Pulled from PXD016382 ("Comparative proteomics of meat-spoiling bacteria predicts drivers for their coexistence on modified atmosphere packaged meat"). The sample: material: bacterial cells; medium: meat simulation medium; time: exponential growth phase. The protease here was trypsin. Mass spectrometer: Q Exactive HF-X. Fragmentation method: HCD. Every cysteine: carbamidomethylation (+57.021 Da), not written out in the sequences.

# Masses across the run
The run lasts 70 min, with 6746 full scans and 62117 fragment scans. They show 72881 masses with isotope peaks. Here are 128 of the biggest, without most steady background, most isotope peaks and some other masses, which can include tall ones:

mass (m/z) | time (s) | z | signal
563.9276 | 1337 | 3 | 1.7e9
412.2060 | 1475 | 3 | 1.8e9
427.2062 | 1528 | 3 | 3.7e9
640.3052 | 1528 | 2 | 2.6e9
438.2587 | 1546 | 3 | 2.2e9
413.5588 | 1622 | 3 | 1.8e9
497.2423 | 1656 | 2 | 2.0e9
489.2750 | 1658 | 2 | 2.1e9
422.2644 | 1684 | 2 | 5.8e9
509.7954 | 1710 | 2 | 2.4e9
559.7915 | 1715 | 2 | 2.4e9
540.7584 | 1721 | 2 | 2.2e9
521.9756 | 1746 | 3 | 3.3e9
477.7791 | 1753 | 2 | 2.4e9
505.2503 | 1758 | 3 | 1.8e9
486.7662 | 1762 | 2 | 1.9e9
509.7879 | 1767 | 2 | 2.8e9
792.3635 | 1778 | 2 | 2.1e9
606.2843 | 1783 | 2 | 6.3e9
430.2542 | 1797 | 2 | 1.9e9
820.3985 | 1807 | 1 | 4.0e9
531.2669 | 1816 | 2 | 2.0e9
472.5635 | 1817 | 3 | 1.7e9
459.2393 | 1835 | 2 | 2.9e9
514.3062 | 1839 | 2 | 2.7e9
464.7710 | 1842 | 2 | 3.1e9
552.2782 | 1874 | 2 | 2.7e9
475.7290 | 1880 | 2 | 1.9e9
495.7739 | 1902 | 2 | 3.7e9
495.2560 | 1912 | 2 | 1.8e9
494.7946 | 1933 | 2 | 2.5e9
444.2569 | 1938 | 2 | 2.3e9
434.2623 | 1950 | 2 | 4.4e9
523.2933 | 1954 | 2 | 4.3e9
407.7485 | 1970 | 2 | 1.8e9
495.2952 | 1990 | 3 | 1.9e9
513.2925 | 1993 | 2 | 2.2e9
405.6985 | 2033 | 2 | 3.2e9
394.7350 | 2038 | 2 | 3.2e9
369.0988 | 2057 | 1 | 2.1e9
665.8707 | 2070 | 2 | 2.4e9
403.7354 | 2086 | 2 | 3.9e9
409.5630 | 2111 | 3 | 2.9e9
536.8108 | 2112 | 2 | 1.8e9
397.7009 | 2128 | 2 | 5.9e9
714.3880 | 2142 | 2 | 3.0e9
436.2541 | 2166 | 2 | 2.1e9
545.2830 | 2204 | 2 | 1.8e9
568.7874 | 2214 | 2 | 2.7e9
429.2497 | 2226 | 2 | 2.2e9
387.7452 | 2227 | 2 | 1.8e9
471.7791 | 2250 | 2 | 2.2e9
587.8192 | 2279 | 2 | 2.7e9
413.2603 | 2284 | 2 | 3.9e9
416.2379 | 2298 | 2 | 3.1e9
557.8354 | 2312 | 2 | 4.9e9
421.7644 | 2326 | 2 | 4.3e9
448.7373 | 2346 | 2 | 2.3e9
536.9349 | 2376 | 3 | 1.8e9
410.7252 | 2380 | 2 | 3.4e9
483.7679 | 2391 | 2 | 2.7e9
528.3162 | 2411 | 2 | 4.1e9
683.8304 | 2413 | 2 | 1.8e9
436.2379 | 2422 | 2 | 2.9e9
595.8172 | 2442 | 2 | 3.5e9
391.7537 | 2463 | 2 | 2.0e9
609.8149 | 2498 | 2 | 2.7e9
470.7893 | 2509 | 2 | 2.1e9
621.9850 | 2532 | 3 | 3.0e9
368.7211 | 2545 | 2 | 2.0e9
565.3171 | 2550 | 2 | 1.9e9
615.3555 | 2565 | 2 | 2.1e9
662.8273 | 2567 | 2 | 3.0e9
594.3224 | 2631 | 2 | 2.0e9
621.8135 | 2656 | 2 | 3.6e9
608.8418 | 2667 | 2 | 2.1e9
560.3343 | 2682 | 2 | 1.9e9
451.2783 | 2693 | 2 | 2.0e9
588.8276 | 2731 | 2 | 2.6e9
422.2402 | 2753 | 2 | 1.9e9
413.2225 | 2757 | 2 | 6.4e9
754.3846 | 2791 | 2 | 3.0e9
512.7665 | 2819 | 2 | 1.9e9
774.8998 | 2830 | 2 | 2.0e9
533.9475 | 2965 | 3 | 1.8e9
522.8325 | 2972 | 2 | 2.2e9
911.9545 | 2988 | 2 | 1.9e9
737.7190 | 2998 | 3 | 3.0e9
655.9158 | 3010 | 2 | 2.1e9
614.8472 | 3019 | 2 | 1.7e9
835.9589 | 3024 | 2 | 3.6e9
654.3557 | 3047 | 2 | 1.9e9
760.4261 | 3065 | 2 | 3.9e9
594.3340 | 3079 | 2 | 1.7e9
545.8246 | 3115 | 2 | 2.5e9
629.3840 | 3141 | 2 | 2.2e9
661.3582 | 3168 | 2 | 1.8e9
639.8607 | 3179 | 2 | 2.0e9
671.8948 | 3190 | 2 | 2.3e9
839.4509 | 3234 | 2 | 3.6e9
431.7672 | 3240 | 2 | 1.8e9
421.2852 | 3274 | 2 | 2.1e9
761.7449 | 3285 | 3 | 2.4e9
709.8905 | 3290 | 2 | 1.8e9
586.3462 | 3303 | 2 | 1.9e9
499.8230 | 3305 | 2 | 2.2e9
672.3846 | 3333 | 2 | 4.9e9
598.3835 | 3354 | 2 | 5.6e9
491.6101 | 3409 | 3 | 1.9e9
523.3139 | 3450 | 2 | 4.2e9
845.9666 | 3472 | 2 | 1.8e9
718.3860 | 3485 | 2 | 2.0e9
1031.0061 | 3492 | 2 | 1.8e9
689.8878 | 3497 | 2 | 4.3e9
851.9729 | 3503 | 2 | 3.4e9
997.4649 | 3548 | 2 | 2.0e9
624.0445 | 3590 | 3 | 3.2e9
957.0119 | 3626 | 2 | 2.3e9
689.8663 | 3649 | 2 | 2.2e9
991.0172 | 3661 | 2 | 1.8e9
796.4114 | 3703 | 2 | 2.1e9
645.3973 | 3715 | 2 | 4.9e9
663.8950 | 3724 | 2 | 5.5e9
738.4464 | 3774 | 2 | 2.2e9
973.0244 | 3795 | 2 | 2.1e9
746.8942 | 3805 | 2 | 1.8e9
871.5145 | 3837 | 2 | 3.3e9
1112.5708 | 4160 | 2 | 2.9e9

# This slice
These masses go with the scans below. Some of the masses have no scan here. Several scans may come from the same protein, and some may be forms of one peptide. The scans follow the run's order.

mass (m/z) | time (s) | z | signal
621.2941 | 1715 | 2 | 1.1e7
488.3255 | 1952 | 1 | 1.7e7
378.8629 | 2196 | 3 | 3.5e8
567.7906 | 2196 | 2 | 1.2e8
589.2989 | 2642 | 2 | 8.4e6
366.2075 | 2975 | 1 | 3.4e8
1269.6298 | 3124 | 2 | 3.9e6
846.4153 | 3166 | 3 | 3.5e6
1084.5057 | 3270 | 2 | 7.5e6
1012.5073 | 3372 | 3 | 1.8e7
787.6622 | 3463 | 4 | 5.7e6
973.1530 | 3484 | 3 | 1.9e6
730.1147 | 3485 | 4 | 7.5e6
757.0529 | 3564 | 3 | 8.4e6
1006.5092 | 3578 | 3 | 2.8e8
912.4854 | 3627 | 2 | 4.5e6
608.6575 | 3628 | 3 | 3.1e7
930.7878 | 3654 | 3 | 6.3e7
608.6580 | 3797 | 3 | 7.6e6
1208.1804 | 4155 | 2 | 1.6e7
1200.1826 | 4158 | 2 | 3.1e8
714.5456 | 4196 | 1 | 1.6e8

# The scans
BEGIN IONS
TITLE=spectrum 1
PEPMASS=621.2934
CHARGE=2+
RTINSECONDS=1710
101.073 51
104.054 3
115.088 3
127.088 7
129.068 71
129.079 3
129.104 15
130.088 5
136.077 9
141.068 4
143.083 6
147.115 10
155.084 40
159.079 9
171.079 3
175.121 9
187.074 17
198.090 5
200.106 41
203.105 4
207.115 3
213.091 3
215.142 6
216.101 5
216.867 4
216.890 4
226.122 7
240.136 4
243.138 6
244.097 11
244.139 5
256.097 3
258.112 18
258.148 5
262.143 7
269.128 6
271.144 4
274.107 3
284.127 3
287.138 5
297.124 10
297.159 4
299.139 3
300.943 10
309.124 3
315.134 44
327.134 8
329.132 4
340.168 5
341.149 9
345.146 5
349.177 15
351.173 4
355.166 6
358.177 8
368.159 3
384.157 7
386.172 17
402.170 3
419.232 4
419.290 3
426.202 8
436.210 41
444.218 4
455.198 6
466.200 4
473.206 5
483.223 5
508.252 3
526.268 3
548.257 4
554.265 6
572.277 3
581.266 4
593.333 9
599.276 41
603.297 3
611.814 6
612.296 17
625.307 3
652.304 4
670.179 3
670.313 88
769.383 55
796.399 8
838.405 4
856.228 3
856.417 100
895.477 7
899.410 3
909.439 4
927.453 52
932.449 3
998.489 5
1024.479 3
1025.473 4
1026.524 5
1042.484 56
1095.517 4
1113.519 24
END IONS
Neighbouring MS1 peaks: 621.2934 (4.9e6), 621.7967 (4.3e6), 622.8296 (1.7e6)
Assigned peaks: 101.073 is a(2), 115.088 is internal-AA-CO, 129.068 is b(2), 129.104 is y(1)-H2O, 130.088 is y(1)-NH3, 136.077 is imm(Y), 141.068 is internal-AS-H2O, 143.083 is internal-AA, 147.115 is y(1), 159.079 is internal-AS, 187.074 is internal-AD, 200.106 is b(3), 240.136 is internal-ASV-H2O, 256.097 is internal-DAS-H2O, 258.112 is internal-AAD, 258.148 is internal-ASV, 262.143 is y(2), 274.107 is internal-DAS, 287.138 is a(4), 297.124 is b(4)-H2O, 315.134 is b(4), 345.146 is internal-ADAS, 349.177 is y(3), 358.177 is a(5), 368.159 is b(5)-H2O, 386.172 is b(5), 436.210 is y(4), 455.198 is b(6)-H2O, 473.206 is b(6), 548.257 is y(11)-H2O²⁺, 554.265 is b(7)-H2O, 572.277 is b(7), 581.266 is y(5)-H2O, 599.276 is y(5), 625.307 is b(8)-H2O, 652.304 is y(6)-H2O, 670.313 is y(6), 769.383 is y(7), 838.405 is y(8)-H2O, 856.417 is y(8), 909.439 is y(9)-H2O, 927.453 is y(9), 1024.479 is y(10)-H2O, 1042.484 is y(10), 1095.517 is y(11)-H2O, 1113.519 is y(11)
Sequence: GAADASVAYSSDK
Confidence: 0.99
Could also be: none close
Protein: Glucose-6-phosphate isomerase (pgi, A0A2R8A240)

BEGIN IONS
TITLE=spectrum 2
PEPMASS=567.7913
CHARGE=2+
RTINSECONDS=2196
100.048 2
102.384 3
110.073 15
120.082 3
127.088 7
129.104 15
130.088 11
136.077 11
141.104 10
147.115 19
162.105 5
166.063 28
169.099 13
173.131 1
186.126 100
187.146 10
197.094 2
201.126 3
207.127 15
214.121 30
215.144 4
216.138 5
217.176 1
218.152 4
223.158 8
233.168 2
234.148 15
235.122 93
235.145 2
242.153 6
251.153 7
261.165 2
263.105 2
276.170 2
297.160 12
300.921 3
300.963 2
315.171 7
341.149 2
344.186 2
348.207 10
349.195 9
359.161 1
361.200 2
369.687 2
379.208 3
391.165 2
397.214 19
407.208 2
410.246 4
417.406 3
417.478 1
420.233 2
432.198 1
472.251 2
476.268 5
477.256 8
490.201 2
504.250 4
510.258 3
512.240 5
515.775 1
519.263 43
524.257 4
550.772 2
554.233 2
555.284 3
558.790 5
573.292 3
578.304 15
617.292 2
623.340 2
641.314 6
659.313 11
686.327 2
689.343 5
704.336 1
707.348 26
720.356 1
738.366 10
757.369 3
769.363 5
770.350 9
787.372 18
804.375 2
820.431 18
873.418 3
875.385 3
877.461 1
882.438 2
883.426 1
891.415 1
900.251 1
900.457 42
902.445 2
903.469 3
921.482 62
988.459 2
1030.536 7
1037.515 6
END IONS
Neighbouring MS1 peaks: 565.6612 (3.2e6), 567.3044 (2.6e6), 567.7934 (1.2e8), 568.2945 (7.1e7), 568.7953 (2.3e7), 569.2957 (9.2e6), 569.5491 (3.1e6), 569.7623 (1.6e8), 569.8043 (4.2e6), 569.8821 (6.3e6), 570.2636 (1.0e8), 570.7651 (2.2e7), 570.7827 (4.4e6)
Assigned peaks: 110.073 is imm(H), 120.082 is imm(F), 129.104 is y(1)-H2O, 130.088 is y(1)-NH3, 136.077 is imm(Y), 147.115 is y(1), 207.127 is a(2), 216.138 is y(2)-H2O, 223.158 is internal-HI-CO, 234.148 is y(2), 235.122 is b(2), 242.153 is internal-IQ, 251.153 is internal-HI, 263.105 is internal-FD, 348.207 is b(3), 369.687 is b(6)²⁺, 391.165 is internal-QFD, 397.214 is y(3), 476.268 is b(4), 504.250 is internal-IQFD, 510.258 is y(8)-H2O²⁺, 512.240 is y(4), 519.263 is y(8)²⁺, 554.233 is internal-QFDY, 558.790 is precursor-H2O²⁺, 623.340 is b(5), 659.313 is y(5), 720.356 is b(6)-H2O, 738.366 is b(6), 769.363 is y(6)-H2O, 770.350 is y(6)-NH3, 787.372 is y(6), 882.438 is y(7)-H2O, 883.426 is b(7)-H2O, 900.457 is y(7), 988.459 is b(8), 1037.515 is y(8)
Sequence: PHIQFDYSK
Confidence: 0.99
Could also be: none close
Protein: Glucose-6-phosphate isomerase (pgi, A0A2R8A240)
Another precursor seems to contribute: NVTIETGAMAK (2+), giving 214.121 is b(2), 218.152 is y(2), 315.171 is b(3), 349.195 is y(3), 420.233 is y(4), 477.256 is y(5), 578.304 is y(6), 707.348 is y(7), 820.431 is y(8), 921.482 is y(9)

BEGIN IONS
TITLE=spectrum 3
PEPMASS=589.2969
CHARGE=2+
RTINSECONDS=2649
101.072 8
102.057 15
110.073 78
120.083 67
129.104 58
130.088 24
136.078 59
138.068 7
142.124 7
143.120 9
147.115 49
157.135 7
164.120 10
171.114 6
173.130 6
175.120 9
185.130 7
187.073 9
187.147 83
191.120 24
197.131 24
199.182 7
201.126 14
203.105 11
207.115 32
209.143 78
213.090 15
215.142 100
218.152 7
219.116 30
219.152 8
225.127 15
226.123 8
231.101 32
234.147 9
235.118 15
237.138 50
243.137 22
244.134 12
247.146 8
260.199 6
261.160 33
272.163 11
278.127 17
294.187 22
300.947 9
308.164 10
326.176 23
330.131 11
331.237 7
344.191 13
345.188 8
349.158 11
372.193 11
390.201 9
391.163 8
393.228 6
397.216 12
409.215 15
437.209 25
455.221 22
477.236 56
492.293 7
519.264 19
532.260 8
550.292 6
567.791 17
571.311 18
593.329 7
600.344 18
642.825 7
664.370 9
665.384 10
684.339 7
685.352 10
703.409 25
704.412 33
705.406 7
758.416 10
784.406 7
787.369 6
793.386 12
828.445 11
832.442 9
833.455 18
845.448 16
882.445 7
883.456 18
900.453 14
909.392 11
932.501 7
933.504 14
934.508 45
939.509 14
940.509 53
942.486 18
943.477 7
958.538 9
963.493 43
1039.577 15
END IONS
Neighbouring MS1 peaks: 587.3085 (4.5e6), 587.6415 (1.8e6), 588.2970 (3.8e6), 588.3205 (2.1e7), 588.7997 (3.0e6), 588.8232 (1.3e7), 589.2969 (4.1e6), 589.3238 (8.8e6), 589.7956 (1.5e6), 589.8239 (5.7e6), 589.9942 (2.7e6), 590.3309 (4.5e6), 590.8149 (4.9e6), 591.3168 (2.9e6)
Against scan 2, this peptide measures about 43.01 Da heavier. Shared peaks include that scan's y(1), y(2), y(3), y(6) and y(7). Shifted by that mass: scan 2's b(2) to 278.127.
Assigned peaks: 101.072 is imm(Q), 110.073 is imm(H), 120.083 is imm(F), 129.104 is y(1)-H2O, 130.088 is y(1)-NH3, 136.078 is imm(Y), 147.115 is y(1), 234.147 is y(2), 278.127 is b(2), 397.216 is y(3), 787.369 is y(6), 882.445 is y(7)-H2O, 900.453 is y(7)
Sequence: (carb)-PHIQFDYSK
Confidence: 0.70
Could also be: none of these 0.30
Protein: Glucose-6-phosphate isomerase (pgi, A0A2R8A240), if the peptide is right

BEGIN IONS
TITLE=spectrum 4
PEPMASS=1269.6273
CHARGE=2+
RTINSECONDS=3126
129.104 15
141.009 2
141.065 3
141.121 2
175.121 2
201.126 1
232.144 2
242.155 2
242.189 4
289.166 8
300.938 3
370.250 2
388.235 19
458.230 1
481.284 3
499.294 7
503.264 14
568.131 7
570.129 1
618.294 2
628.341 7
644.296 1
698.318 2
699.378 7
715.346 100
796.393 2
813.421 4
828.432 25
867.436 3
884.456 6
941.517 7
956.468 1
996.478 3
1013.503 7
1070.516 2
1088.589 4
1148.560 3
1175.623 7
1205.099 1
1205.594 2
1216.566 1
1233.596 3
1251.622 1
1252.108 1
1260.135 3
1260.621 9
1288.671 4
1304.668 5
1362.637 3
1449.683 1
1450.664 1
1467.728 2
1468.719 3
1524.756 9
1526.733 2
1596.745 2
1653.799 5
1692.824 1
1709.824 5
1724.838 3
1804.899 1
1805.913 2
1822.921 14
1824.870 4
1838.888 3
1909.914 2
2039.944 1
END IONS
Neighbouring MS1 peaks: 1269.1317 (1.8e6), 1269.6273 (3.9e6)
Assigned peaks: 175.121 is y(1), 232.144 is y(2), 242.155 is b(3), 242.189 is internal-LK, 289.166 is y(3), 370.250 is b(4), 388.235 is y(4), 458.230 is internal-KEEA, 481.284 is b(5)-H2O, 499.294 is b(5), 503.264 is y(5), 618.294 is y(6), 628.341 is b(6), 698.318 is y(7)-NH3, 699.378 is b(7), 715.346 is y(7), 796.393 is b(8)-NH3, 813.421 is b(8), 828.432 is y(8), 867.436 is b(9)-NH3, 884.456 is b(9), 941.517 is y(9), 996.478 is b(10)-NH3, 1013.503 is b(10), 1088.589 is y(10), 1148.560 is y(21)²⁺, 1175.623 is y(11), 1205.099 is y(22)²⁺, 1205.594 is a(12), 1216.566 is b(12)-NH3, 1233.596 is b(12), 1260.135 is precursor-H2O²⁺, 1260.621 is precursor-NH3²⁺, 1304.668 is y(12), 1362.637 is b(13), 1449.683 is b(14), 1467.728 is y(13), 1524.756 is y(14), 1596.745 is b(15), 1653.799 is y(15), 1709.824 is b(16), 1724.838 is y(16), 1804.899 is b(17)-H2O, 1805.913 is b(17)-H2O M+1, 1822.921 is b(17), 1838.888 is y(17), 1909.914 is y(18)
Sequence: GALKEEANAEGYESFIIPDDVGGR at M+1
Confidence: 0.99
Could also be: none close
Protein: Glucose-6-phosphate isomerase (pgi, A0A2R8A240)

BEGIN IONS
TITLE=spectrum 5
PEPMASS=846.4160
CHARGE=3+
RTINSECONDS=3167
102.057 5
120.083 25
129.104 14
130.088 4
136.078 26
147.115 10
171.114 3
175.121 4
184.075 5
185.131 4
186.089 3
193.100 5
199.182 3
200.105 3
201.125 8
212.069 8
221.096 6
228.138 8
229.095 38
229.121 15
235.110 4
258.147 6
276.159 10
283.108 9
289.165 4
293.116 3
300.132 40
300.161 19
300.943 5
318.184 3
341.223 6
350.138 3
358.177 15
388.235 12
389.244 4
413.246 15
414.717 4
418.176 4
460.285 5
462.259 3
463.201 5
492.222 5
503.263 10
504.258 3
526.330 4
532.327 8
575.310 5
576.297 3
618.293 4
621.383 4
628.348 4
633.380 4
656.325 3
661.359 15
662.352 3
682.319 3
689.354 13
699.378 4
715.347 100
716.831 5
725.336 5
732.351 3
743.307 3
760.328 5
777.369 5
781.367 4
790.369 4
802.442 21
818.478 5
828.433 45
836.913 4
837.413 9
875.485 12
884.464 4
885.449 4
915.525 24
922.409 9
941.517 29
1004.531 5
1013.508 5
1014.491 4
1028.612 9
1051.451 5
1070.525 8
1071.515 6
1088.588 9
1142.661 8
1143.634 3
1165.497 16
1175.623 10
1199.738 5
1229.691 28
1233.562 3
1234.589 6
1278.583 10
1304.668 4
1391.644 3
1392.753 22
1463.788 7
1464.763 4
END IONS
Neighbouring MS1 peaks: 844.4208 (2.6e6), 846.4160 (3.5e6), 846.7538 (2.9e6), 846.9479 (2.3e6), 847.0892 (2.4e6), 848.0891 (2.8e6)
Assigned peaks: 102.057 is imm(E), 120.083 is imm(F), 136.078 is imm(Y), 175.121 is y(1), 289.165 is y(3), 350.138 is internal-EGY, 358.177 is y(7)²⁺, 388.235 is y(4), 414.717 is y(8)²⁺, 462.259 is y(9)-H2O²⁺, 503.263 is y(5), 618.293 is y(6), 699.378 is b(7), 715.347 is y(7), 716.831 is b(14)-NH3²⁺, 725.336 is b(14)²⁺, 828.433 is y(8), 884.464 is b(9), 941.517 is y(9), 1013.508 is b(10), 1070.525 is b(11), 1088.588 is y(10), 1175.623 is y(11), 1304.668 is y(12)
Sequence: GALKEEANAEGYESFIIPDDVGGR
Confidence: 0.90
Could also be: none close
Protein: Glucose-6-phosphate isomerase (pgi, A0A2R8A240)
Another precursor seems to contribute: NNAYSNLLLNDAIEK (2+), giving 147.115 is y(1), 229.095 is b(2), 276.159 is y(2), 300.132 is b(3), 389.244 is y(3), 460.285 is y(4), 463.201 is b(4), 575.310 is y(5), 689.354 is y(6), 802.442 is y(7), 915.525 is y(8), 1028.612 is y(9), 1142.661 is y(10), 1229.691 is y(11), 1392.753 is y(12), 1463.788 is y(13)

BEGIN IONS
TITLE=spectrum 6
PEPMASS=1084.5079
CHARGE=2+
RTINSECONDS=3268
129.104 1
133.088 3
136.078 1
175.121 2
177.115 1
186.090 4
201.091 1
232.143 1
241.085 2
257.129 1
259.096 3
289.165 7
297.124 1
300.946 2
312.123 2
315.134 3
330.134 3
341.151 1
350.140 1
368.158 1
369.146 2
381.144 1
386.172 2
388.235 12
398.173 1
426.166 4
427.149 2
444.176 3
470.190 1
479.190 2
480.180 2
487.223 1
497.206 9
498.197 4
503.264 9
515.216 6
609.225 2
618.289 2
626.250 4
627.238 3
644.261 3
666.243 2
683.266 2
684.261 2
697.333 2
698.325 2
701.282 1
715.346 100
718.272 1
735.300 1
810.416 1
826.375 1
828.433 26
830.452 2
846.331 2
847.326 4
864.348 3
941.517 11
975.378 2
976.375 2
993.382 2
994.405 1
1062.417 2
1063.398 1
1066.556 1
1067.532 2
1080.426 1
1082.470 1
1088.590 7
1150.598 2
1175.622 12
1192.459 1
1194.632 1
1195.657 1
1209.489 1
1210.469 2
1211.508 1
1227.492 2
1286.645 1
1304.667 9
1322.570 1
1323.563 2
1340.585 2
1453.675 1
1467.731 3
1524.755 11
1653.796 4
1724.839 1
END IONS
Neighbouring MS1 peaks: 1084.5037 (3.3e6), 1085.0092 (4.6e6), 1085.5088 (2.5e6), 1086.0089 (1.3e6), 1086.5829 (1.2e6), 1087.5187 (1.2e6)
Compared with scan 5, the neutral mass is about 369.22 Da lighter. Shared peaks include scan 5's y(5), y(6), y(7), y(8), y(9), y(10), y(11) and y(12).
Assigned peaks: 136.078 is imm(Y), 175.121 is y(1), 186.090 is internal-AN, 201.091 is internal-EA, 232.143 is y(2), 241.085 is b(2)-H2O, 257.129 is internal-ANA, 259.096 is b(2), 289.165 is y(3), 297.124 is internal-EAN-H2O, 312.123 is b(3)-H2O, 315.134 is internal-EAN, 330.134 is b(3), 350.140 is internal-EGY, 386.172 is internal-EANA, 388.235 is y(4), 426.166 is b(4)-H2O, 427.149 is b(4)-NH3, 444.176 is b(4), 487.223 is a(5), 497.206 is b(5)-H2O, 503.264 is y(5), 515.216 is b(5), 618.289 is y(6), 626.250 is b(6)-H2O, 627.238 is b(6)-NH3, 644.261 is b(6), 683.266 is b(7)-H2O, 684.261 is b(7)-NH3, 697.333 is y(7)-H2O, 698.325 is y(7)-NH3, 701.282 is b(7), 715.346 is y(7), 810.416 is y(8)-H2O, 828.433 is y(8), 846.331 is b(8)-H2O, 847.326 is b(8)-NH3, 864.348 is b(8), 941.517 is y(9), 975.378 is b(9)-H2O, 976.375 is b(9)-NH3, 1062.417 is b(10)-H2O, 1063.398 is b(10)-NH3, 1080.426 is b(10), 1088.590 is y(10), 1175.622 is y(11), 1209.489 is b(11)-H2O, 1210.469 is b(11)-NH3, 1227.492 is b(11), 1286.645 is y(12)-H2O, 1304.667 is y(12), 1322.570 is b(12)-H2O, 1323.563 is b(12)-NH3, 1340.585 is b(12), 1453.675 is b(13), 1467.731 is y(13), 1524.755 is y(14), 1653.796 is y(15), 1724.839 is y(16)
Sequence: EEANAEGYESFIIPDDVGGR
Confidence: 0.99
Could also be: none close
Protein: Glucose-6-phosphate isomerase (pgi, A0A2R8A240)

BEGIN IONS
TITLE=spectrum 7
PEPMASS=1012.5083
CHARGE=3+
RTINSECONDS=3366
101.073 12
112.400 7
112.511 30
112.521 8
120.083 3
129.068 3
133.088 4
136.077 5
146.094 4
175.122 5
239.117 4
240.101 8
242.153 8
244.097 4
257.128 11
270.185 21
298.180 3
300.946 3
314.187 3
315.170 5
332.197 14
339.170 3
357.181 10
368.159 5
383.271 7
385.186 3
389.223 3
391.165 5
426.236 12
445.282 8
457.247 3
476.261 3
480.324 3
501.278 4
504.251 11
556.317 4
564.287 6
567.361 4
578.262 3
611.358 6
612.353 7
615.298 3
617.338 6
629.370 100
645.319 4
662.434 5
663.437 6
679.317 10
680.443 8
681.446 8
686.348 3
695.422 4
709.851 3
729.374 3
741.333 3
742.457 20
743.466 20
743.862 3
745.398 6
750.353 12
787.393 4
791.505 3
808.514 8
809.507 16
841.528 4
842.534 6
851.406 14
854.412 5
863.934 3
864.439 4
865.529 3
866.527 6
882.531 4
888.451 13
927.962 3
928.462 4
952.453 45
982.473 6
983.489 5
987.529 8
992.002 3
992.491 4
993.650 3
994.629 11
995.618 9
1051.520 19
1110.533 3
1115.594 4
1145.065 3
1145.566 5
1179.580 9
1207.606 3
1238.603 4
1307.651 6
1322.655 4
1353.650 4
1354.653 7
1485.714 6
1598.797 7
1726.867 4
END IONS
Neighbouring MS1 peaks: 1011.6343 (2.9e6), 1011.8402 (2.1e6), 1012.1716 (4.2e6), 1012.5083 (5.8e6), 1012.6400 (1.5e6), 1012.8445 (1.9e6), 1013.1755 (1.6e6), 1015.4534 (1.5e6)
Assigned peaks: 101.073 is imm(Q), 120.083 is imm(F), 136.077 is imm(Y), 175.122 is y(1), 339.170 is b(3)-H2O, 357.181 is b(3), 385.186 is internal-QQQ, 389.223 is internal-QFL, 391.165 is internal-DQF, 457.247 is internal-QQVT, 504.251 is b(4), 564.287 is y(4), 578.262 is internal-PHEVD, 617.338 is b(5), 645.319 is y(11)-H2O²⁺, 679.317 is y(5), 709.851 is y(12)-NH3²⁺, 741.333 is internal-PHEVDY, 745.398 is b(6), 750.353 is y(6), 851.406 is y(7), 863.934 is b(14)²⁺, 864.439 is b(14)²⁺ M+1, 888.451 is y(8)-CH4SO, 927.962 is b(15)²⁺, 928.462 is b(15)²⁺ M+1, 952.453 is y(8), 983.489 is b(16)-NH3²⁺, 987.529 is y(9)-CH4SO, 992.002 is b(16)²⁺, 1051.520 is y(9), 1145.065 is y(19)²⁺, 1145.566 is y(19)²⁺ M+1, 1179.580 is y(10), 1307.651 is y(11), 1322.655 is b(11), 1485.714 is b(12), 1598.797 is b(13), 1726.867 is b(14)
Sequence: IDQFLQPHEVDYLQQQVTTADEM(ox)LR at M+2
Confidence: 0.98
Could also be: none close
Protein: Glucose-6-phosphate isomerase (pgi, A0A2R8A240)

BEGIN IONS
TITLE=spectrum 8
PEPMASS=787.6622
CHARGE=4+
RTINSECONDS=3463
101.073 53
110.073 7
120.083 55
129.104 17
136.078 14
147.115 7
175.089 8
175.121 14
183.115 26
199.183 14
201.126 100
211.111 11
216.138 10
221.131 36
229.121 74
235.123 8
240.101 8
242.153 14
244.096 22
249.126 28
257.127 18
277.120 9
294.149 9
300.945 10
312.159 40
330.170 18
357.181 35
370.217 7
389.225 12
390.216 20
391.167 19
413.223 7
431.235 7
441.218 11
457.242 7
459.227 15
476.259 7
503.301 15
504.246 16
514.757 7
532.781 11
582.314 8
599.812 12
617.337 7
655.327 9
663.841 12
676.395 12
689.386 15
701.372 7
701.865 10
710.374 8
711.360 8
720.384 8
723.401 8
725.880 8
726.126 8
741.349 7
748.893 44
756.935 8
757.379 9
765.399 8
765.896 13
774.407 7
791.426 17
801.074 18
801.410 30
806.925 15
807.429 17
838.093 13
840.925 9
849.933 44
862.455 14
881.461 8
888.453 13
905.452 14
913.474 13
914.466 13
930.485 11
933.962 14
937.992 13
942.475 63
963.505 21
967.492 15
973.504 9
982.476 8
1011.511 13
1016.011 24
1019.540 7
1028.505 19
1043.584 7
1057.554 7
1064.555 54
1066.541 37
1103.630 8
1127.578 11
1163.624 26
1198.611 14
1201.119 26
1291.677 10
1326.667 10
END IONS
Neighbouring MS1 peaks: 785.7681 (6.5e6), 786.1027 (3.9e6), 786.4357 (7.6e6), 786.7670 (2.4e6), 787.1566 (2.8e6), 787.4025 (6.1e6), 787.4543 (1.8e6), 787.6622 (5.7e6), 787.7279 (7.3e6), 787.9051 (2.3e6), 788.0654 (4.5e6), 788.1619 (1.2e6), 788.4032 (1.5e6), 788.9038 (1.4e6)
Assigned peaks: 101.073 is imm(Q), 110.073 is imm(H), 120.083 is imm(F), 129.104 is y(1)-H2O, 136.078 is imm(Y), 147.115 is y(1), 201.126 is a(2), 211.111 is b(2)-H2O, 229.121 is b(2), 357.181 is b(3), 389.225 is internal-QFL, 391.167 is internal-DQF, 431.235 is y(11)³⁺, 476.259 is a(4), 504.246 is b(4), 532.781 is y(9)²⁺, 582.314 is y(10)²⁺, 617.337 is b(5), 676.395 is y(5), 701.372 is y(12)-H2O²⁺, 701.865 is y(12)-NH3²⁺, 710.374 is y(12)²⁺, 765.399 is y(13)-H2O²⁺, 765.896 is y(13)-NH3²⁺, 774.407 is y(13)²⁺, 791.426 is y(6), 801.074 is y(20)³⁺, 801.410 is y(20)³⁺ M+1, 862.455 is y(7), 881.461 is y(22)³⁺, 930.485 is y(23)³⁺, 963.505 is y(8), 1011.511 is y(25)³⁺, 1019.540 is y(17)²⁺, 1064.555 is y(9), 1163.624 is y(10), 1201.119 is y(20)²⁺, 1291.677 is y(11)
Sequence: IDQFLQPHEVDYLQQQVTTADEMLRK at M+2
Confidence: 0.98
Could also be: none close
Protein: Glucose-6-phosphate isomerase (pgi, A0A2R8A240)

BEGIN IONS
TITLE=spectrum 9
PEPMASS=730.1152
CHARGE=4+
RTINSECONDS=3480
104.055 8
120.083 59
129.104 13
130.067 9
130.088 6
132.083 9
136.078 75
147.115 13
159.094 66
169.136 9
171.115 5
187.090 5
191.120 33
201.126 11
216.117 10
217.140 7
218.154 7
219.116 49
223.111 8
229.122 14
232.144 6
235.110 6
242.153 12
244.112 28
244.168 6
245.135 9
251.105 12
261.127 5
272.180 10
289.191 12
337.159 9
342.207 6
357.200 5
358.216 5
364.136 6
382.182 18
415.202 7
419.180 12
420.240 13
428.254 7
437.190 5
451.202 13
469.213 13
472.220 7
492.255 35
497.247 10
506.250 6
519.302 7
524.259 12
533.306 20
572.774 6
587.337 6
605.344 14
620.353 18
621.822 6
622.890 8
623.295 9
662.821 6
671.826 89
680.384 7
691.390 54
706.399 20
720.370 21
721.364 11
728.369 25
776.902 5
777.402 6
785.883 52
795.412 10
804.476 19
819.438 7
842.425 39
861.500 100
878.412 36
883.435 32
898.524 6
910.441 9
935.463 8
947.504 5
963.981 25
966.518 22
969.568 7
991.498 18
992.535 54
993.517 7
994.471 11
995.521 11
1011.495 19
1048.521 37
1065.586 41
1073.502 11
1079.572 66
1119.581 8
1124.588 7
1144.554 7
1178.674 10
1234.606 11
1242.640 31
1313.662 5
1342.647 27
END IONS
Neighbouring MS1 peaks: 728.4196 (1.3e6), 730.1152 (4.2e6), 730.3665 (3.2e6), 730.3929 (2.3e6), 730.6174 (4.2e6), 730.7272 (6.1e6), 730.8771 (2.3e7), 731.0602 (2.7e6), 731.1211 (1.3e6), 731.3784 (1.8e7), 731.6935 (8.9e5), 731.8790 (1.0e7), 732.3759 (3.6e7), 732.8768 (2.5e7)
Assigned peaks: 120.083 is imm(F), 136.078 is imm(Y), 159.094 is imm(W), 261.127 is y(4)-NH3²⁺, 342.207 is internal-IDL, 357.200 is internal-LGW, 382.182 is y(9)³⁺, 415.202 is internal-WID, 524.259 is y(13)³⁺, 572.774 is y(9)²⁺, 623.295 is y(10)²⁺, 662.821 is y(11)-H2O²⁺, 671.826 is y(11)²⁺, 728.369 is y(12)²⁺, 777.402 is y(6)-H2O, 785.883 is y(13)²⁺, 795.412 is y(6), 842.425 is y(14)²⁺, 878.412 is b(9), 910.441 is y(7), 935.463 is y(15)²⁺, 963.981 is y(16)²⁺, 991.498 is b(10), 1048.521 is b(11), 1073.502 is y(8), 1234.606 is b(12), 1342.647 is y(11)
Sequence: KGTGQGSDFLGWIDLPTAYDKEEFSR
Confidence: 0.90
Could also be: none close
Protein: Glucose-6-phosphate isomerase (pgi, A0A2R8A240)
Another precursor seems to contribute: FAYSMGIASIMAAK (2+), giving 147.115 is y(1), 218.154 is y(2), 219.116 is b(2), 289.191 is y(3), 469.213 is b(4), 620.353 is y(6), 691.390 is y(7), 804.476 is y(8), 861.500 is y(9), 992.535 is y(10), 1079.572 is y(11), 1242.640 is y(12)

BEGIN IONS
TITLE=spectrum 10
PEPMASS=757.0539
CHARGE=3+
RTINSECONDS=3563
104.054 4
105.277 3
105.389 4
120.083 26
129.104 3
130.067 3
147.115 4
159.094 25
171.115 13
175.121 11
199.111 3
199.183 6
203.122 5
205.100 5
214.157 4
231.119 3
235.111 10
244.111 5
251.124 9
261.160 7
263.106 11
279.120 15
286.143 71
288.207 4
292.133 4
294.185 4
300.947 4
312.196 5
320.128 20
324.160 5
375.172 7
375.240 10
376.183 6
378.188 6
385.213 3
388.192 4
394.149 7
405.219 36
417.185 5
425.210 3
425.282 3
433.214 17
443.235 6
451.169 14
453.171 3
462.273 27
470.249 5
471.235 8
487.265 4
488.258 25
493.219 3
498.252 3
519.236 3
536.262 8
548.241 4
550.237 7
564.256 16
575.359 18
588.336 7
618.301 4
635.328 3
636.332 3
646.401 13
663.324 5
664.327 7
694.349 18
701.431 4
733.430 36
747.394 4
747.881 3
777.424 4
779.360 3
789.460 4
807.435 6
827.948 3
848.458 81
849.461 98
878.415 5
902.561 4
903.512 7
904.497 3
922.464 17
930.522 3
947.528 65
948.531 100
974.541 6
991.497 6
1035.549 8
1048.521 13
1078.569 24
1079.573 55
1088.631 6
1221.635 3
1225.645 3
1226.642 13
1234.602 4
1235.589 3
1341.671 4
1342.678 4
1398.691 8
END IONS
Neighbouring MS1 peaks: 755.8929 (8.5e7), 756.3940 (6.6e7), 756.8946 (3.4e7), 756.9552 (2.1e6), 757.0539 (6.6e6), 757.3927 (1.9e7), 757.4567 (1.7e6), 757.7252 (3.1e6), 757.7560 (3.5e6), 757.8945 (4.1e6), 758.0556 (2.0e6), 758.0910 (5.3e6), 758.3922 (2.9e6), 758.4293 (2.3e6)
Against scan 9, this peptide measures about 648.29 Da lighter. The peaks in common include that scan's b(9), b(10), b(11) and b(12). Shifted by that mass: scan 9's y(6) to 147.115 (y(1) here), y(8) to 425.210 (y(3) here), y(11) to 694.349 (y(6) here).
Assigned peaks: 120.083 is imm(F), 129.104 is y(1)-H2O, 147.115 is y(1), 159.094 is imm(W), 425.210 is y(3), 694.349 is y(6), 807.435 is y(7), 878.415 is b(9), 922.464 is y(8), 991.497 is b(10), 1035.549 is y(9), 1048.521 is b(11), 1221.635 is y(10), 1234.602 is b(12)
Sequence: KGTGQGSDFLGWIDLPTAYDK
Confidence: 0.90
Could also be: none close
Protein: Glucose-6-phosphate isomerase (pgi, A0A2R8A240)
Another precursor seems to contribute: LGDFMVDSALSSLR (2+), giving 171.115 is b(2), 175.121 is y(1), 286.143 is b(3), 288.207 is y(2), 375.240 is y(3), 433.214 is b(4), 462.273 is y(4), 564.256 is b(5), 575.359 is y(5), 646.401 is y(6), 663.324 is b(6), 733.430 is y(7), 848.458 is y(8), 947.528 is y(9), 1078.569 is y(10), 1225.645 is y(11)

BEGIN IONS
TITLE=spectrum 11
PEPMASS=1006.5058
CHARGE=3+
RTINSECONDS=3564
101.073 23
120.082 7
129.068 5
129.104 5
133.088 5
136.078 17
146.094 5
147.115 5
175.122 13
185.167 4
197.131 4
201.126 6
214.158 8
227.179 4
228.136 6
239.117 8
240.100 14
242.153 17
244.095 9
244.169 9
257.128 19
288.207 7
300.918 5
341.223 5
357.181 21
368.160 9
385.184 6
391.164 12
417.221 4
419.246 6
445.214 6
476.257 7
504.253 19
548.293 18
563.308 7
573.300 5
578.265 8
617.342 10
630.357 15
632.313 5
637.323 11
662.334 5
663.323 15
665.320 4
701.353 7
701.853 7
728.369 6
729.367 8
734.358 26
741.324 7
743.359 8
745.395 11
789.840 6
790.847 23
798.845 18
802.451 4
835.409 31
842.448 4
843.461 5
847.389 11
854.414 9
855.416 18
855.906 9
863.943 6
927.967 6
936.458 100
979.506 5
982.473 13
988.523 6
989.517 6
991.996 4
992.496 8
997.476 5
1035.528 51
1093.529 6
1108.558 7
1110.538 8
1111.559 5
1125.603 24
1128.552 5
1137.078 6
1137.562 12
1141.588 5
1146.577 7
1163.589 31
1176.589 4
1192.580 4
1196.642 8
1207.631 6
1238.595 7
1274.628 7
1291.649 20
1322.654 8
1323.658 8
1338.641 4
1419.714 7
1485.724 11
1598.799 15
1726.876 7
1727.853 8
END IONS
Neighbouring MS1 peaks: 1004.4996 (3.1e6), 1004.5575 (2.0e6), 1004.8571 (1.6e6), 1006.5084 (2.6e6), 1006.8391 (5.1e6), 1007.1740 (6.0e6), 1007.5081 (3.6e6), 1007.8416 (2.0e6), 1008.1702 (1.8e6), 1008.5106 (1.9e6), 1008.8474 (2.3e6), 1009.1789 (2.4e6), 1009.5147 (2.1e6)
Assigned peaks: 101.073 is imm(Q), 120.082 is imm(F), 136.078 is imm(Y), 175.122 is y(1), 201.126 is a(2), 214.158 is internal-LQ-CO, 228.136 is internal-QV, 242.153 is internal-LQ, 244.095 is internal-DQ, 257.128 is internal-QQ, 288.207 is y(2), 357.181 is b(3), 391.164 is internal-DQF, 419.246 is y(3), 476.257 is a(4), 504.253 is b(4), 548.293 is y(4), 573.300 is y(10)-H2O²⁺, 578.265 is internal-PHEVD, 617.342 is b(5), 637.323 is y(11)-H2O²⁺, 663.323 is y(5), 701.353 is y(12)-H2O²⁺, 701.853 is y(12)-NH3²⁺, 728.369 is b(6)-NH3, 734.358 is y(6), 743.359 is b(12)²⁺, 745.395 is b(6), 835.409 is y(7), 842.448 is b(7), 855.416 is b(14)-NH3²⁺, 863.943 is b(14)²⁺, 927.967 is b(15)²⁺, 936.458 is y(8), 979.506 is b(8), 991.996 is b(16)²⁺, 992.496 is b(16)²⁺ M+1, 1035.528 is y(9), 1108.558 is b(9), 1128.552 is y(19)-NH3²⁺, 1163.589 is y(10), 1192.580 is y(20)-NH3²⁺, 1207.631 is b(10), 1274.628 is y(11)-NH3, 1291.649 is y(11), 1322.654 is b(11), 1323.658 is b(11) M+1, 1419.714 is y(12), 1485.724 is b(12), 1598.799 is b(13), 1726.876 is b(14)
Sequence: IDQFLQPHEVDYLQQQVTTADEMLR
Confidence: 0.99
Could also be: none close
Protein: Glucose-6-phosphate isomerase (pgi, A0A2R8A240)

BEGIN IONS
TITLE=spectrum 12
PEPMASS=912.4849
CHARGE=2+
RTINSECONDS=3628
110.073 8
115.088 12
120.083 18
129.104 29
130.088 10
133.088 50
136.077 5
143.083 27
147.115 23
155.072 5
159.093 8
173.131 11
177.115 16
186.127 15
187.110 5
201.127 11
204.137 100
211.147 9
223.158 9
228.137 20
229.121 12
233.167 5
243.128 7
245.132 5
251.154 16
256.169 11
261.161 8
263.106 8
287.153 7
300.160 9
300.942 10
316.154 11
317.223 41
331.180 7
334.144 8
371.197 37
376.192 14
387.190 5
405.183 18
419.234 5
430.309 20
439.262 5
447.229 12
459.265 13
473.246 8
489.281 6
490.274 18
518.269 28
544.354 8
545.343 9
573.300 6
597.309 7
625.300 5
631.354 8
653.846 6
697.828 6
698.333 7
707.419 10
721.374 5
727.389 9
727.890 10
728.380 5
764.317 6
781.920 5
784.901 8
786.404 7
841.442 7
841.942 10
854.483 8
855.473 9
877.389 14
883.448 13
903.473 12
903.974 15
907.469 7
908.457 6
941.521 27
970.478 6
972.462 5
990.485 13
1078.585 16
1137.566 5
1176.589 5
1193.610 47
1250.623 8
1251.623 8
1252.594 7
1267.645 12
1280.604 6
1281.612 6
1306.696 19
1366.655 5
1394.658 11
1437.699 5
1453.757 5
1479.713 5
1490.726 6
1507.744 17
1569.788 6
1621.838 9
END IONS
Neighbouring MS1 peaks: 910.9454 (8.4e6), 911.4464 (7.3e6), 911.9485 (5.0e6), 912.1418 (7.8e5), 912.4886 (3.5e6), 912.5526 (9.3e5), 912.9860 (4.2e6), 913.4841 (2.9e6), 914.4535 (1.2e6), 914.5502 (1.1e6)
Assigned peaks: 110.073 is imm(H), 115.088 is a(2), 120.083 is imm(F), 129.104 is y(1)-H2O, 130.088 is y(1)-NH3, 136.077 is imm(Y), 143.083 is b(2), 147.115 is y(1), 186.127 is y(2)-H2O, 187.110 is y(2)-NH3, 201.127 is internal-LD-CO, 204.137 is y(2), 228.137 is internal-NL, 229.121 is internal-LD, 233.167 is internal-FL-CO, 256.169 is b(3), 261.161 is internal-FL, 263.106 is internal-DF, 300.160 is internal-ALD, 317.223 is y(3), 371.197 is b(4), 376.192 is internal-LDF, 430.309 is y(4), 447.229 is internal-ALDF, 489.281 is internal-LDFL, 490.274 is a(5), 518.269 is b(5), 544.354 is y(5), 597.309 is y(10)²⁺, 631.354 is b(6), 653.846 is y(11)²⁺, 697.828 is b(12)²⁺, 698.333 is b(12)²⁺ M+1, 707.419 is y(6), 727.389 is y(12)²⁺, 727.890 is y(12)²⁺ M+1, 728.380 is b(7)-H2O, 784.901 is y(13)²⁺, 841.442 is y(14)²⁺, 841.942 is y(14)²⁺ M+1, 854.483 is y(7), 883.448 is b(8), 903.473 is precursor-H2O²⁺, 903.974 is precursor-NH3²⁺, 941.521 is y(8), 970.478 is b(9), 1078.585 is y(9), 1176.589 is y(10)-NH3, 1193.610 is y(10), 1280.604 is b(11), 1281.612 is b(11) M+1, 1306.696 is y(11), 1366.655 is a(12), 1394.658 is b(12), 1453.757 is y(12), 1490.726 is b(13)-NH3, 1507.744 is b(13)
Sequence: AALDFLN(deam)HSFYNLIGK
Confidence: 0.99
Could also be: none close
Protein: Glucose-6-phosphate isomerase (pgi, A0A2R8A240)

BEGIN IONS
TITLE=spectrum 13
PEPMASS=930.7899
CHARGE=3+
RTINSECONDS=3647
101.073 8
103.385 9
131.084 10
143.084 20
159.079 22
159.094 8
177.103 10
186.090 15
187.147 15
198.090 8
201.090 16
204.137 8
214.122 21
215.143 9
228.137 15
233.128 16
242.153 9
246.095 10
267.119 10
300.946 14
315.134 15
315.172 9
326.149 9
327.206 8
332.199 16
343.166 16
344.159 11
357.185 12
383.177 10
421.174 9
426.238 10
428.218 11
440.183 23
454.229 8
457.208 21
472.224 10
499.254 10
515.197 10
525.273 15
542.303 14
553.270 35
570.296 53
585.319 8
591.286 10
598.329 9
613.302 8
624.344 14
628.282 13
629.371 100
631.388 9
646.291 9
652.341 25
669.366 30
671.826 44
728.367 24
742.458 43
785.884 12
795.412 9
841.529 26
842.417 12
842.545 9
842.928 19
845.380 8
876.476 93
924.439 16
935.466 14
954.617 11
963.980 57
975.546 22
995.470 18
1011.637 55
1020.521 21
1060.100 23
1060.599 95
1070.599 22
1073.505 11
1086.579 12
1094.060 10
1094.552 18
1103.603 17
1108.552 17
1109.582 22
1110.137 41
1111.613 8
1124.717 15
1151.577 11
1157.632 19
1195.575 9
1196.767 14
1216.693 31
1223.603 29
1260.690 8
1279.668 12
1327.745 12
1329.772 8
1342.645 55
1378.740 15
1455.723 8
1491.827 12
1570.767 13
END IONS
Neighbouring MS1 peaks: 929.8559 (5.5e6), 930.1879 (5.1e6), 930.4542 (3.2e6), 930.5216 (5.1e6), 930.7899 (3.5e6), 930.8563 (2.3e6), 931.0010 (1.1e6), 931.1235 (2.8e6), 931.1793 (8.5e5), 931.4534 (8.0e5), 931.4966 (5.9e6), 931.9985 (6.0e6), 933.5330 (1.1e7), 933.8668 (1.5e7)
Assigned peaks: 101.073 is imm(Q), 131.084 is a(2), 159.079 is b(2), 159.094 is imm(W), 198.090 is b(3)-H2O, 326.149 is b(4)-H2O, 344.159 is b(4), 383.177 is b(5)-H2O, 472.224 is internal-GWID, 671.826 is y(11)²⁺, 728.367 is y(12)²⁺, 785.884 is y(13)²⁺, 795.412 is y(6), 842.417 is y(14)²⁺, 924.439 is precursor-H2O³⁺, 935.466 is y(15)²⁺, 963.980 is y(16)²⁺, 1020.521 is y(17)²⁺, 1073.505 is y(8), 1094.060 is y(18)²⁺, 1151.577 is y(19)²⁺, 1223.603 is y(21)²⁺, 1342.645 is y(11), 1455.723 is y(12), 1570.767 is y(13)
Sequence: GTGQGSDFLGWIDLPTAYDKEEFSR at M+1
Confidence: 0.99
Could also be: none close
Protein: Glucose-6-phosphate isomerase (pgi, A0A2R8A240)

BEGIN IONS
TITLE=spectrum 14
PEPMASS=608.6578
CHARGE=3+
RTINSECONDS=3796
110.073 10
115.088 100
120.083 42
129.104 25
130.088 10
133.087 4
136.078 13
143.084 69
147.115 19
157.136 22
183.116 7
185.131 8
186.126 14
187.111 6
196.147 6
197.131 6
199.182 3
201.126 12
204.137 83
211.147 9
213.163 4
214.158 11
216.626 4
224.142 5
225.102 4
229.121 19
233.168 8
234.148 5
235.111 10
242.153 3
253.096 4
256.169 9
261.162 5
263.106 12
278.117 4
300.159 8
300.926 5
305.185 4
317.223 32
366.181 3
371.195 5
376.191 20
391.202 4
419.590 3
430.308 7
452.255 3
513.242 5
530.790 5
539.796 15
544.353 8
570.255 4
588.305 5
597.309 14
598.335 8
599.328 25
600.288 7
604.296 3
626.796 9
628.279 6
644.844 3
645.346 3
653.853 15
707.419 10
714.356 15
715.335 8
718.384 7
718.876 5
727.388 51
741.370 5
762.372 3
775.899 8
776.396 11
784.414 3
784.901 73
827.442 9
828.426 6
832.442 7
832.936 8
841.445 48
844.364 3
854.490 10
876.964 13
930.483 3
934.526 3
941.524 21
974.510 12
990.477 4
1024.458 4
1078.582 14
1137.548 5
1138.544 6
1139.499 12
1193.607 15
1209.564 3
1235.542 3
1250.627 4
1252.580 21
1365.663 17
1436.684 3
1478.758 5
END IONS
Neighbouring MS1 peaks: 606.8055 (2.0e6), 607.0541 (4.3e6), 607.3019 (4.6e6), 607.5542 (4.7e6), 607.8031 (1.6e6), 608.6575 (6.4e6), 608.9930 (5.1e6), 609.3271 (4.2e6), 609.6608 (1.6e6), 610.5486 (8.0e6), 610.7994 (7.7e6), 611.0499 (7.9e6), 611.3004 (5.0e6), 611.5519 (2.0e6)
Same neutral mass as scan 12, in a different charge state, but 3 min later. Shared peaks include that scan's y(8), y(9), y(10), y(10)²⁺, y(11)²⁺, y(12)²⁺, y(13)²⁺ and y(14)²⁺.
Assigned peaks: 110.073 is imm(H), 115.088 is a(2), 120.083 is imm(F), 129.104 is y(1)-H2O, 130.088 is y(1)-NH3, 136.078 is imm(Y), 143.084 is b(2), 147.115 is y(1), 157.136 is internal-AL-CO, 185.131 is internal-AL, 186.126 is y(2)-H2O, 187.111 is y(2)-NH3, 201.126 is internal-LD-CO, 204.137 is y(2), 225.102 is internal-HS, 229.121 is internal-LD, 233.168 is internal-FL-CO, 235.111 is internal-SF, 253.096 is internal-N(deam)H, 256.169 is b(3), 261.162 is internal-FL, 263.106 is internal-DF, 278.117 is internal-YN, 300.159 is internal-ALD, 317.223 is y(3), 366.181 is internal-LN(deam)H, 371.195 is b(4), 376.191 is internal-LDF, 391.202 is internal-YNL, 430.308 is y(4), 530.790 is y(9)-H2O²⁺, 539.796 is y(9)²⁺, 544.353 is y(5), 588.305 is y(10)-H2O²⁺, 597.309 is y(10)²⁺, 644.844 is y(11)-H2O²⁺, 645.346 is y(11)-NH3²⁺, 653.853 is y(11)²⁺, 707.419 is y(6), 718.384 is y(12)-H2O²⁺, 718.876 is y(12)-NH3²⁺, 727.388 is y(12)²⁺, 775.899 is y(13)-H2O²⁺, 776.396 is y(13)-NH3²⁺, 784.901 is y(13)²⁺, 832.442 is y(14)-H2O²⁺, 832.936 is y(14)-NH3²⁺, 841.445 is y(14)²⁺, 854.490 is y(7), 876.964 is y(15)²⁺, 941.524 is y(8), 1078.582 is y(9), 1193.607 is y(10)
Sequence: AALDFLN(deam)HSFYNLIGK
Confidence: 0.99
Could also be: none close
Protein: Glucose-6-phosphate isomerase (pgi, A0A2R8A240)

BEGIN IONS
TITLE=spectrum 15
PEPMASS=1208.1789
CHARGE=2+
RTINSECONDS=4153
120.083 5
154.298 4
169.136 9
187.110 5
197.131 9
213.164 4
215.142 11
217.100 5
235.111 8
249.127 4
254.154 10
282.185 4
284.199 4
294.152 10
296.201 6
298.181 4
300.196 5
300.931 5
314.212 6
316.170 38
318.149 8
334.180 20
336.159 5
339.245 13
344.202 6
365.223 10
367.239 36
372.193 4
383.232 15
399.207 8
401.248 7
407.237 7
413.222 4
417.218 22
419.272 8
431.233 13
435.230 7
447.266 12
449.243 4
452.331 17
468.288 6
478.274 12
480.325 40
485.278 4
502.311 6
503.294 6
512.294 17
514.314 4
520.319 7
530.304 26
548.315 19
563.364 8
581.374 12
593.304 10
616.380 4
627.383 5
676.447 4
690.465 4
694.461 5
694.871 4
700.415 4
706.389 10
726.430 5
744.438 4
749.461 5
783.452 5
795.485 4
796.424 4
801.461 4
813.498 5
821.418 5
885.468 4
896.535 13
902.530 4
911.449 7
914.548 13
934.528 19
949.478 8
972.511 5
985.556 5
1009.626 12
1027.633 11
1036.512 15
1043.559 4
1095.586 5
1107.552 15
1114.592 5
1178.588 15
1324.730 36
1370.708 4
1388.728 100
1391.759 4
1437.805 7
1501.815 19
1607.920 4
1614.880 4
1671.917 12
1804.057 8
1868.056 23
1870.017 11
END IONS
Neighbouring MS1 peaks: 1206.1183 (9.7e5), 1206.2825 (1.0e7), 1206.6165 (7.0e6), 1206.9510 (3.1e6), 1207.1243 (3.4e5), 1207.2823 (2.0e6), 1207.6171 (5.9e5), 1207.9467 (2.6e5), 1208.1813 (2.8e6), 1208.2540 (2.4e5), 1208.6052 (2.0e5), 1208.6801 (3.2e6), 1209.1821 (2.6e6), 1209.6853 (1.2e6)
Assigned peaks: 120.083 is imm(F), 169.136 is internal-PV-CO, 187.110 is internal-SV, 197.131 is internal-PV, 213.164 is internal-VL, 215.142 is internal-LT, 217.100 is b(2)-H2O, 235.111 is b(2), 254.154 is internal-PVG, 282.185 is internal-PIA, 284.199 is internal-GLL, 294.152 is y(2), 296.201 is internal-VLT-H2O, 298.181 is internal-TPV, 300.196 is internal-SVL, 314.212 is internal-VLT, 316.170 is b(3)-H2O, 334.180 is b(3), 367.239 is internal-PVGL, 401.248 is internal-SVLT, 407.237 is y(3), 419.272 is a(4), 447.266 is b(4), 478.274 is y(4), 480.325 is internal-PVGLL, 520.319 is a(5), 530.304 is b(5)-H2O, 548.315 is b(5), 593.304 is y(5), 694.871 is y(14)²⁺, 706.389 is y(6), 726.430 is b(7)-H2O, 744.438 is b(7), 783.452 is b(8)-H2O, 801.461 is b(8), 821.418 is y(7), 896.535 is b(9)-H2O, 902.530 is y(19)-CH4SO²⁺, 914.548 is b(9), 934.528 is y(19)²⁺, 949.478 is y(9), 972.511 is y(10)-CH4SO, 1009.626 is b(10)-H2O, 1027.633 is b(10), 1036.512 is y(10), 1107.552 is y(11), 1114.592 is y(12)-CH4SO, 1178.588 is y(12), 1324.730 is y(14)-CH4SO, 1370.708 is y(14)-H2O, 1388.728 is y(14), 1437.805 is y(15)-CH4SO, 1501.815 is y(15), 1607.920 is y(17)-CH4SO, 1671.917 is y(17), 1868.056 is y(19)
Sequence: FSVLTPVGLLPIAASGADIDALM(ox)K
Confidence: 0.99
Could also be: none close
Protein: Glucose-6-phosphate isomerase (pgi, A0A2R8A240)

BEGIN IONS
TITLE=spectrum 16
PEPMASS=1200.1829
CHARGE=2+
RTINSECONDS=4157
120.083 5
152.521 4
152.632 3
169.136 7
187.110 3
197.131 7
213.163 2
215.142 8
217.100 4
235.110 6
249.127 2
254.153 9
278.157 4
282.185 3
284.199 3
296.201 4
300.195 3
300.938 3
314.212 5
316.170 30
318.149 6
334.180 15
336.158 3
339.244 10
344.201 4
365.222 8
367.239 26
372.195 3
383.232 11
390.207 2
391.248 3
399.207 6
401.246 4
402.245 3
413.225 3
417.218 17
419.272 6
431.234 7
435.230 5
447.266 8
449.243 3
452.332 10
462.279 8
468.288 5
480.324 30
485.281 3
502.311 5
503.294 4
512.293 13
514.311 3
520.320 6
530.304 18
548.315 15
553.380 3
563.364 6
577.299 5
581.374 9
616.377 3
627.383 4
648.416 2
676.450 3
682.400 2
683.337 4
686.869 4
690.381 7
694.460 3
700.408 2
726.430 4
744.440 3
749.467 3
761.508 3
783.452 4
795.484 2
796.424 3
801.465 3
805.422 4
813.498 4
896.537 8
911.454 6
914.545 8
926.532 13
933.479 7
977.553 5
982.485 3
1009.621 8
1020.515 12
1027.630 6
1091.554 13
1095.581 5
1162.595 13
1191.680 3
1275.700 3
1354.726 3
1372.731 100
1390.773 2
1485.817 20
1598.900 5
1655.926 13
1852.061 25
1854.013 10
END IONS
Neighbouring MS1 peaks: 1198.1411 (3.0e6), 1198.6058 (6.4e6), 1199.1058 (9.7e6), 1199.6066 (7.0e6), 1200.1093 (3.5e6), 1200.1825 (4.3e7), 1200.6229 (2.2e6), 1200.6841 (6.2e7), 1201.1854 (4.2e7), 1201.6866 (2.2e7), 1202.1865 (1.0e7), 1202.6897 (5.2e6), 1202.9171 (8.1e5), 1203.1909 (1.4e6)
Relative to scan 15, this peptide measures about 15.99 Da lighter. Recurring here: scan 15's b(2), b(3), b(4), b(5), b(7), b(8), b(9) and b(10). Moved by the same mass: scan 15's y(2) to 278.157, y(4) to 462.279, y(7) to 805.422, y(9) to 933.479, y(10) to 1020.515.
Assigned peaks: 120.083 is imm(F), 169.136 is internal-PV-CO, 187.110 is internal-SV, 197.131 is internal-PV, 213.163 is internal-VL, 215.142 is internal-LT, 217.100 is b(2)-H2O, 235.110 is b(2), 254.153 is internal-PVG, 278.157 is y(2), 282.185 is internal-PIA, 284.199 is internal-GLL, 296.201 is internal-VLT-H2O, 300.195 is internal-SVL, 314.212 is internal-VLT, 316.170 is b(3)-H2O, 334.180 is b(3), 367.239 is internal-PVGL, 401.246 is internal-SVLT, 419.272 is a(4), 447.266 is b(4), 462.279 is y(4), 480.324 is internal-PVGLL, 520.320 is a(5), 530.304 is b(5)-H2O, 548.315 is b(5), 686.869 is y(14)²⁺, 726.430 is b(7)-H2O, 744.440 is b(7), 783.452 is b(8)-H2O, 801.465 is b(8), 805.422 is y(7), 896.537 is b(9)-H2O, 914.545 is b(9), 926.532 is y(19)²⁺, 933.479 is y(9), 1009.621 is b(10)-H2O, 1020.515 is y(10), 1027.630 is b(10), 1091.554 is y(11), 1162.595 is y(12), 1354.726 is y(14)-H2O, 1372.731 is y(14), 1485.817 is y(15), 1598.900 is y(16), 1655.926 is y(17), 1852.061 is y(19)
Sequence: FSVLTPVGLLPIAASGADIDALMK
Confidence: 0.99
Could also be: none close
Protein: Glucose-6-phosphate isomerase (pgi, A0A2R8A240)

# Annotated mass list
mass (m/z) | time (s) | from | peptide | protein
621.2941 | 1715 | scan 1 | GAADASVAYSSDK | pgi
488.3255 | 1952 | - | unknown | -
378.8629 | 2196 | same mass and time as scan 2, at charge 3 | PHIQFDYSK | pgi
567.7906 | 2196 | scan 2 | PHIQFDYSK | pgi
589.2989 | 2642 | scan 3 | (carb)-PHIQFDYSK (uncertain) | pgi, if the peptide is right
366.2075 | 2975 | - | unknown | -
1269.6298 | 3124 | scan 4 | GALKEEANAEGYESFIIPDDVGGR at M+1 | pgi
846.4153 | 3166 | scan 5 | GALKEEANAEGYESFIIPDDVGGR | pgi
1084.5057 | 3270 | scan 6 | EEANAEGYESFIIPDDVGGR | pgi
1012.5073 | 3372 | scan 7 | IDQFLQPHEVDYLQQQVTTADEM(ox)LR at M+2 | pgi
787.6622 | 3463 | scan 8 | IDQFLQPHEVDYLQQQVTTADEMLRK at M+2 | pgi
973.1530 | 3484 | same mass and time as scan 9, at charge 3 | KGTGQGSDFLGWIDLPTAYDKEEFSR | pgi
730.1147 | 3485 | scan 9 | KGTGQGSDFLGWIDLPTAYDKEEFSR | pgi
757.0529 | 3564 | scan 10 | KGTGQGSDFLGWIDLPTAYDK | pgi
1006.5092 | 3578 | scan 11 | IDQFLQPHEVDYLQQQVTTADEMLR | pgi
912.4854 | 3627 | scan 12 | AALDFLN(deam)HSFYNLIGK | pgi
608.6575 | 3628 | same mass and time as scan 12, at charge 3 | AALDFLN(deam)HSFYNLIGK | pgi
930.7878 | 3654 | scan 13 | GTGQGSDFLGWIDLPTAYDKEEFSR at M+1 | pgi
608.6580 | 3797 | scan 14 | AALDFLN(deam)HSFYNLIGK | pgi
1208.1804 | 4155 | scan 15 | FSVLTPVGLLPIAASGADIDALM(ox)K | pgi
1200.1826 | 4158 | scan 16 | FSVLTPVGLLPIAASGADIDALMK | pgi
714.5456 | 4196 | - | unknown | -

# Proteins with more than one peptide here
- Scans 1, 2, 4, 5, 6, 7, 8, 9, 10, 11, 12, 13, 14, 15 and 16: 11 peptides of Glucose-6-phosphate isomerase (pgi, A0A2R8A240). These scans cover residues 2-61, 90-105 and 184-244 of its 448 residues. Scan 3 may belong here too.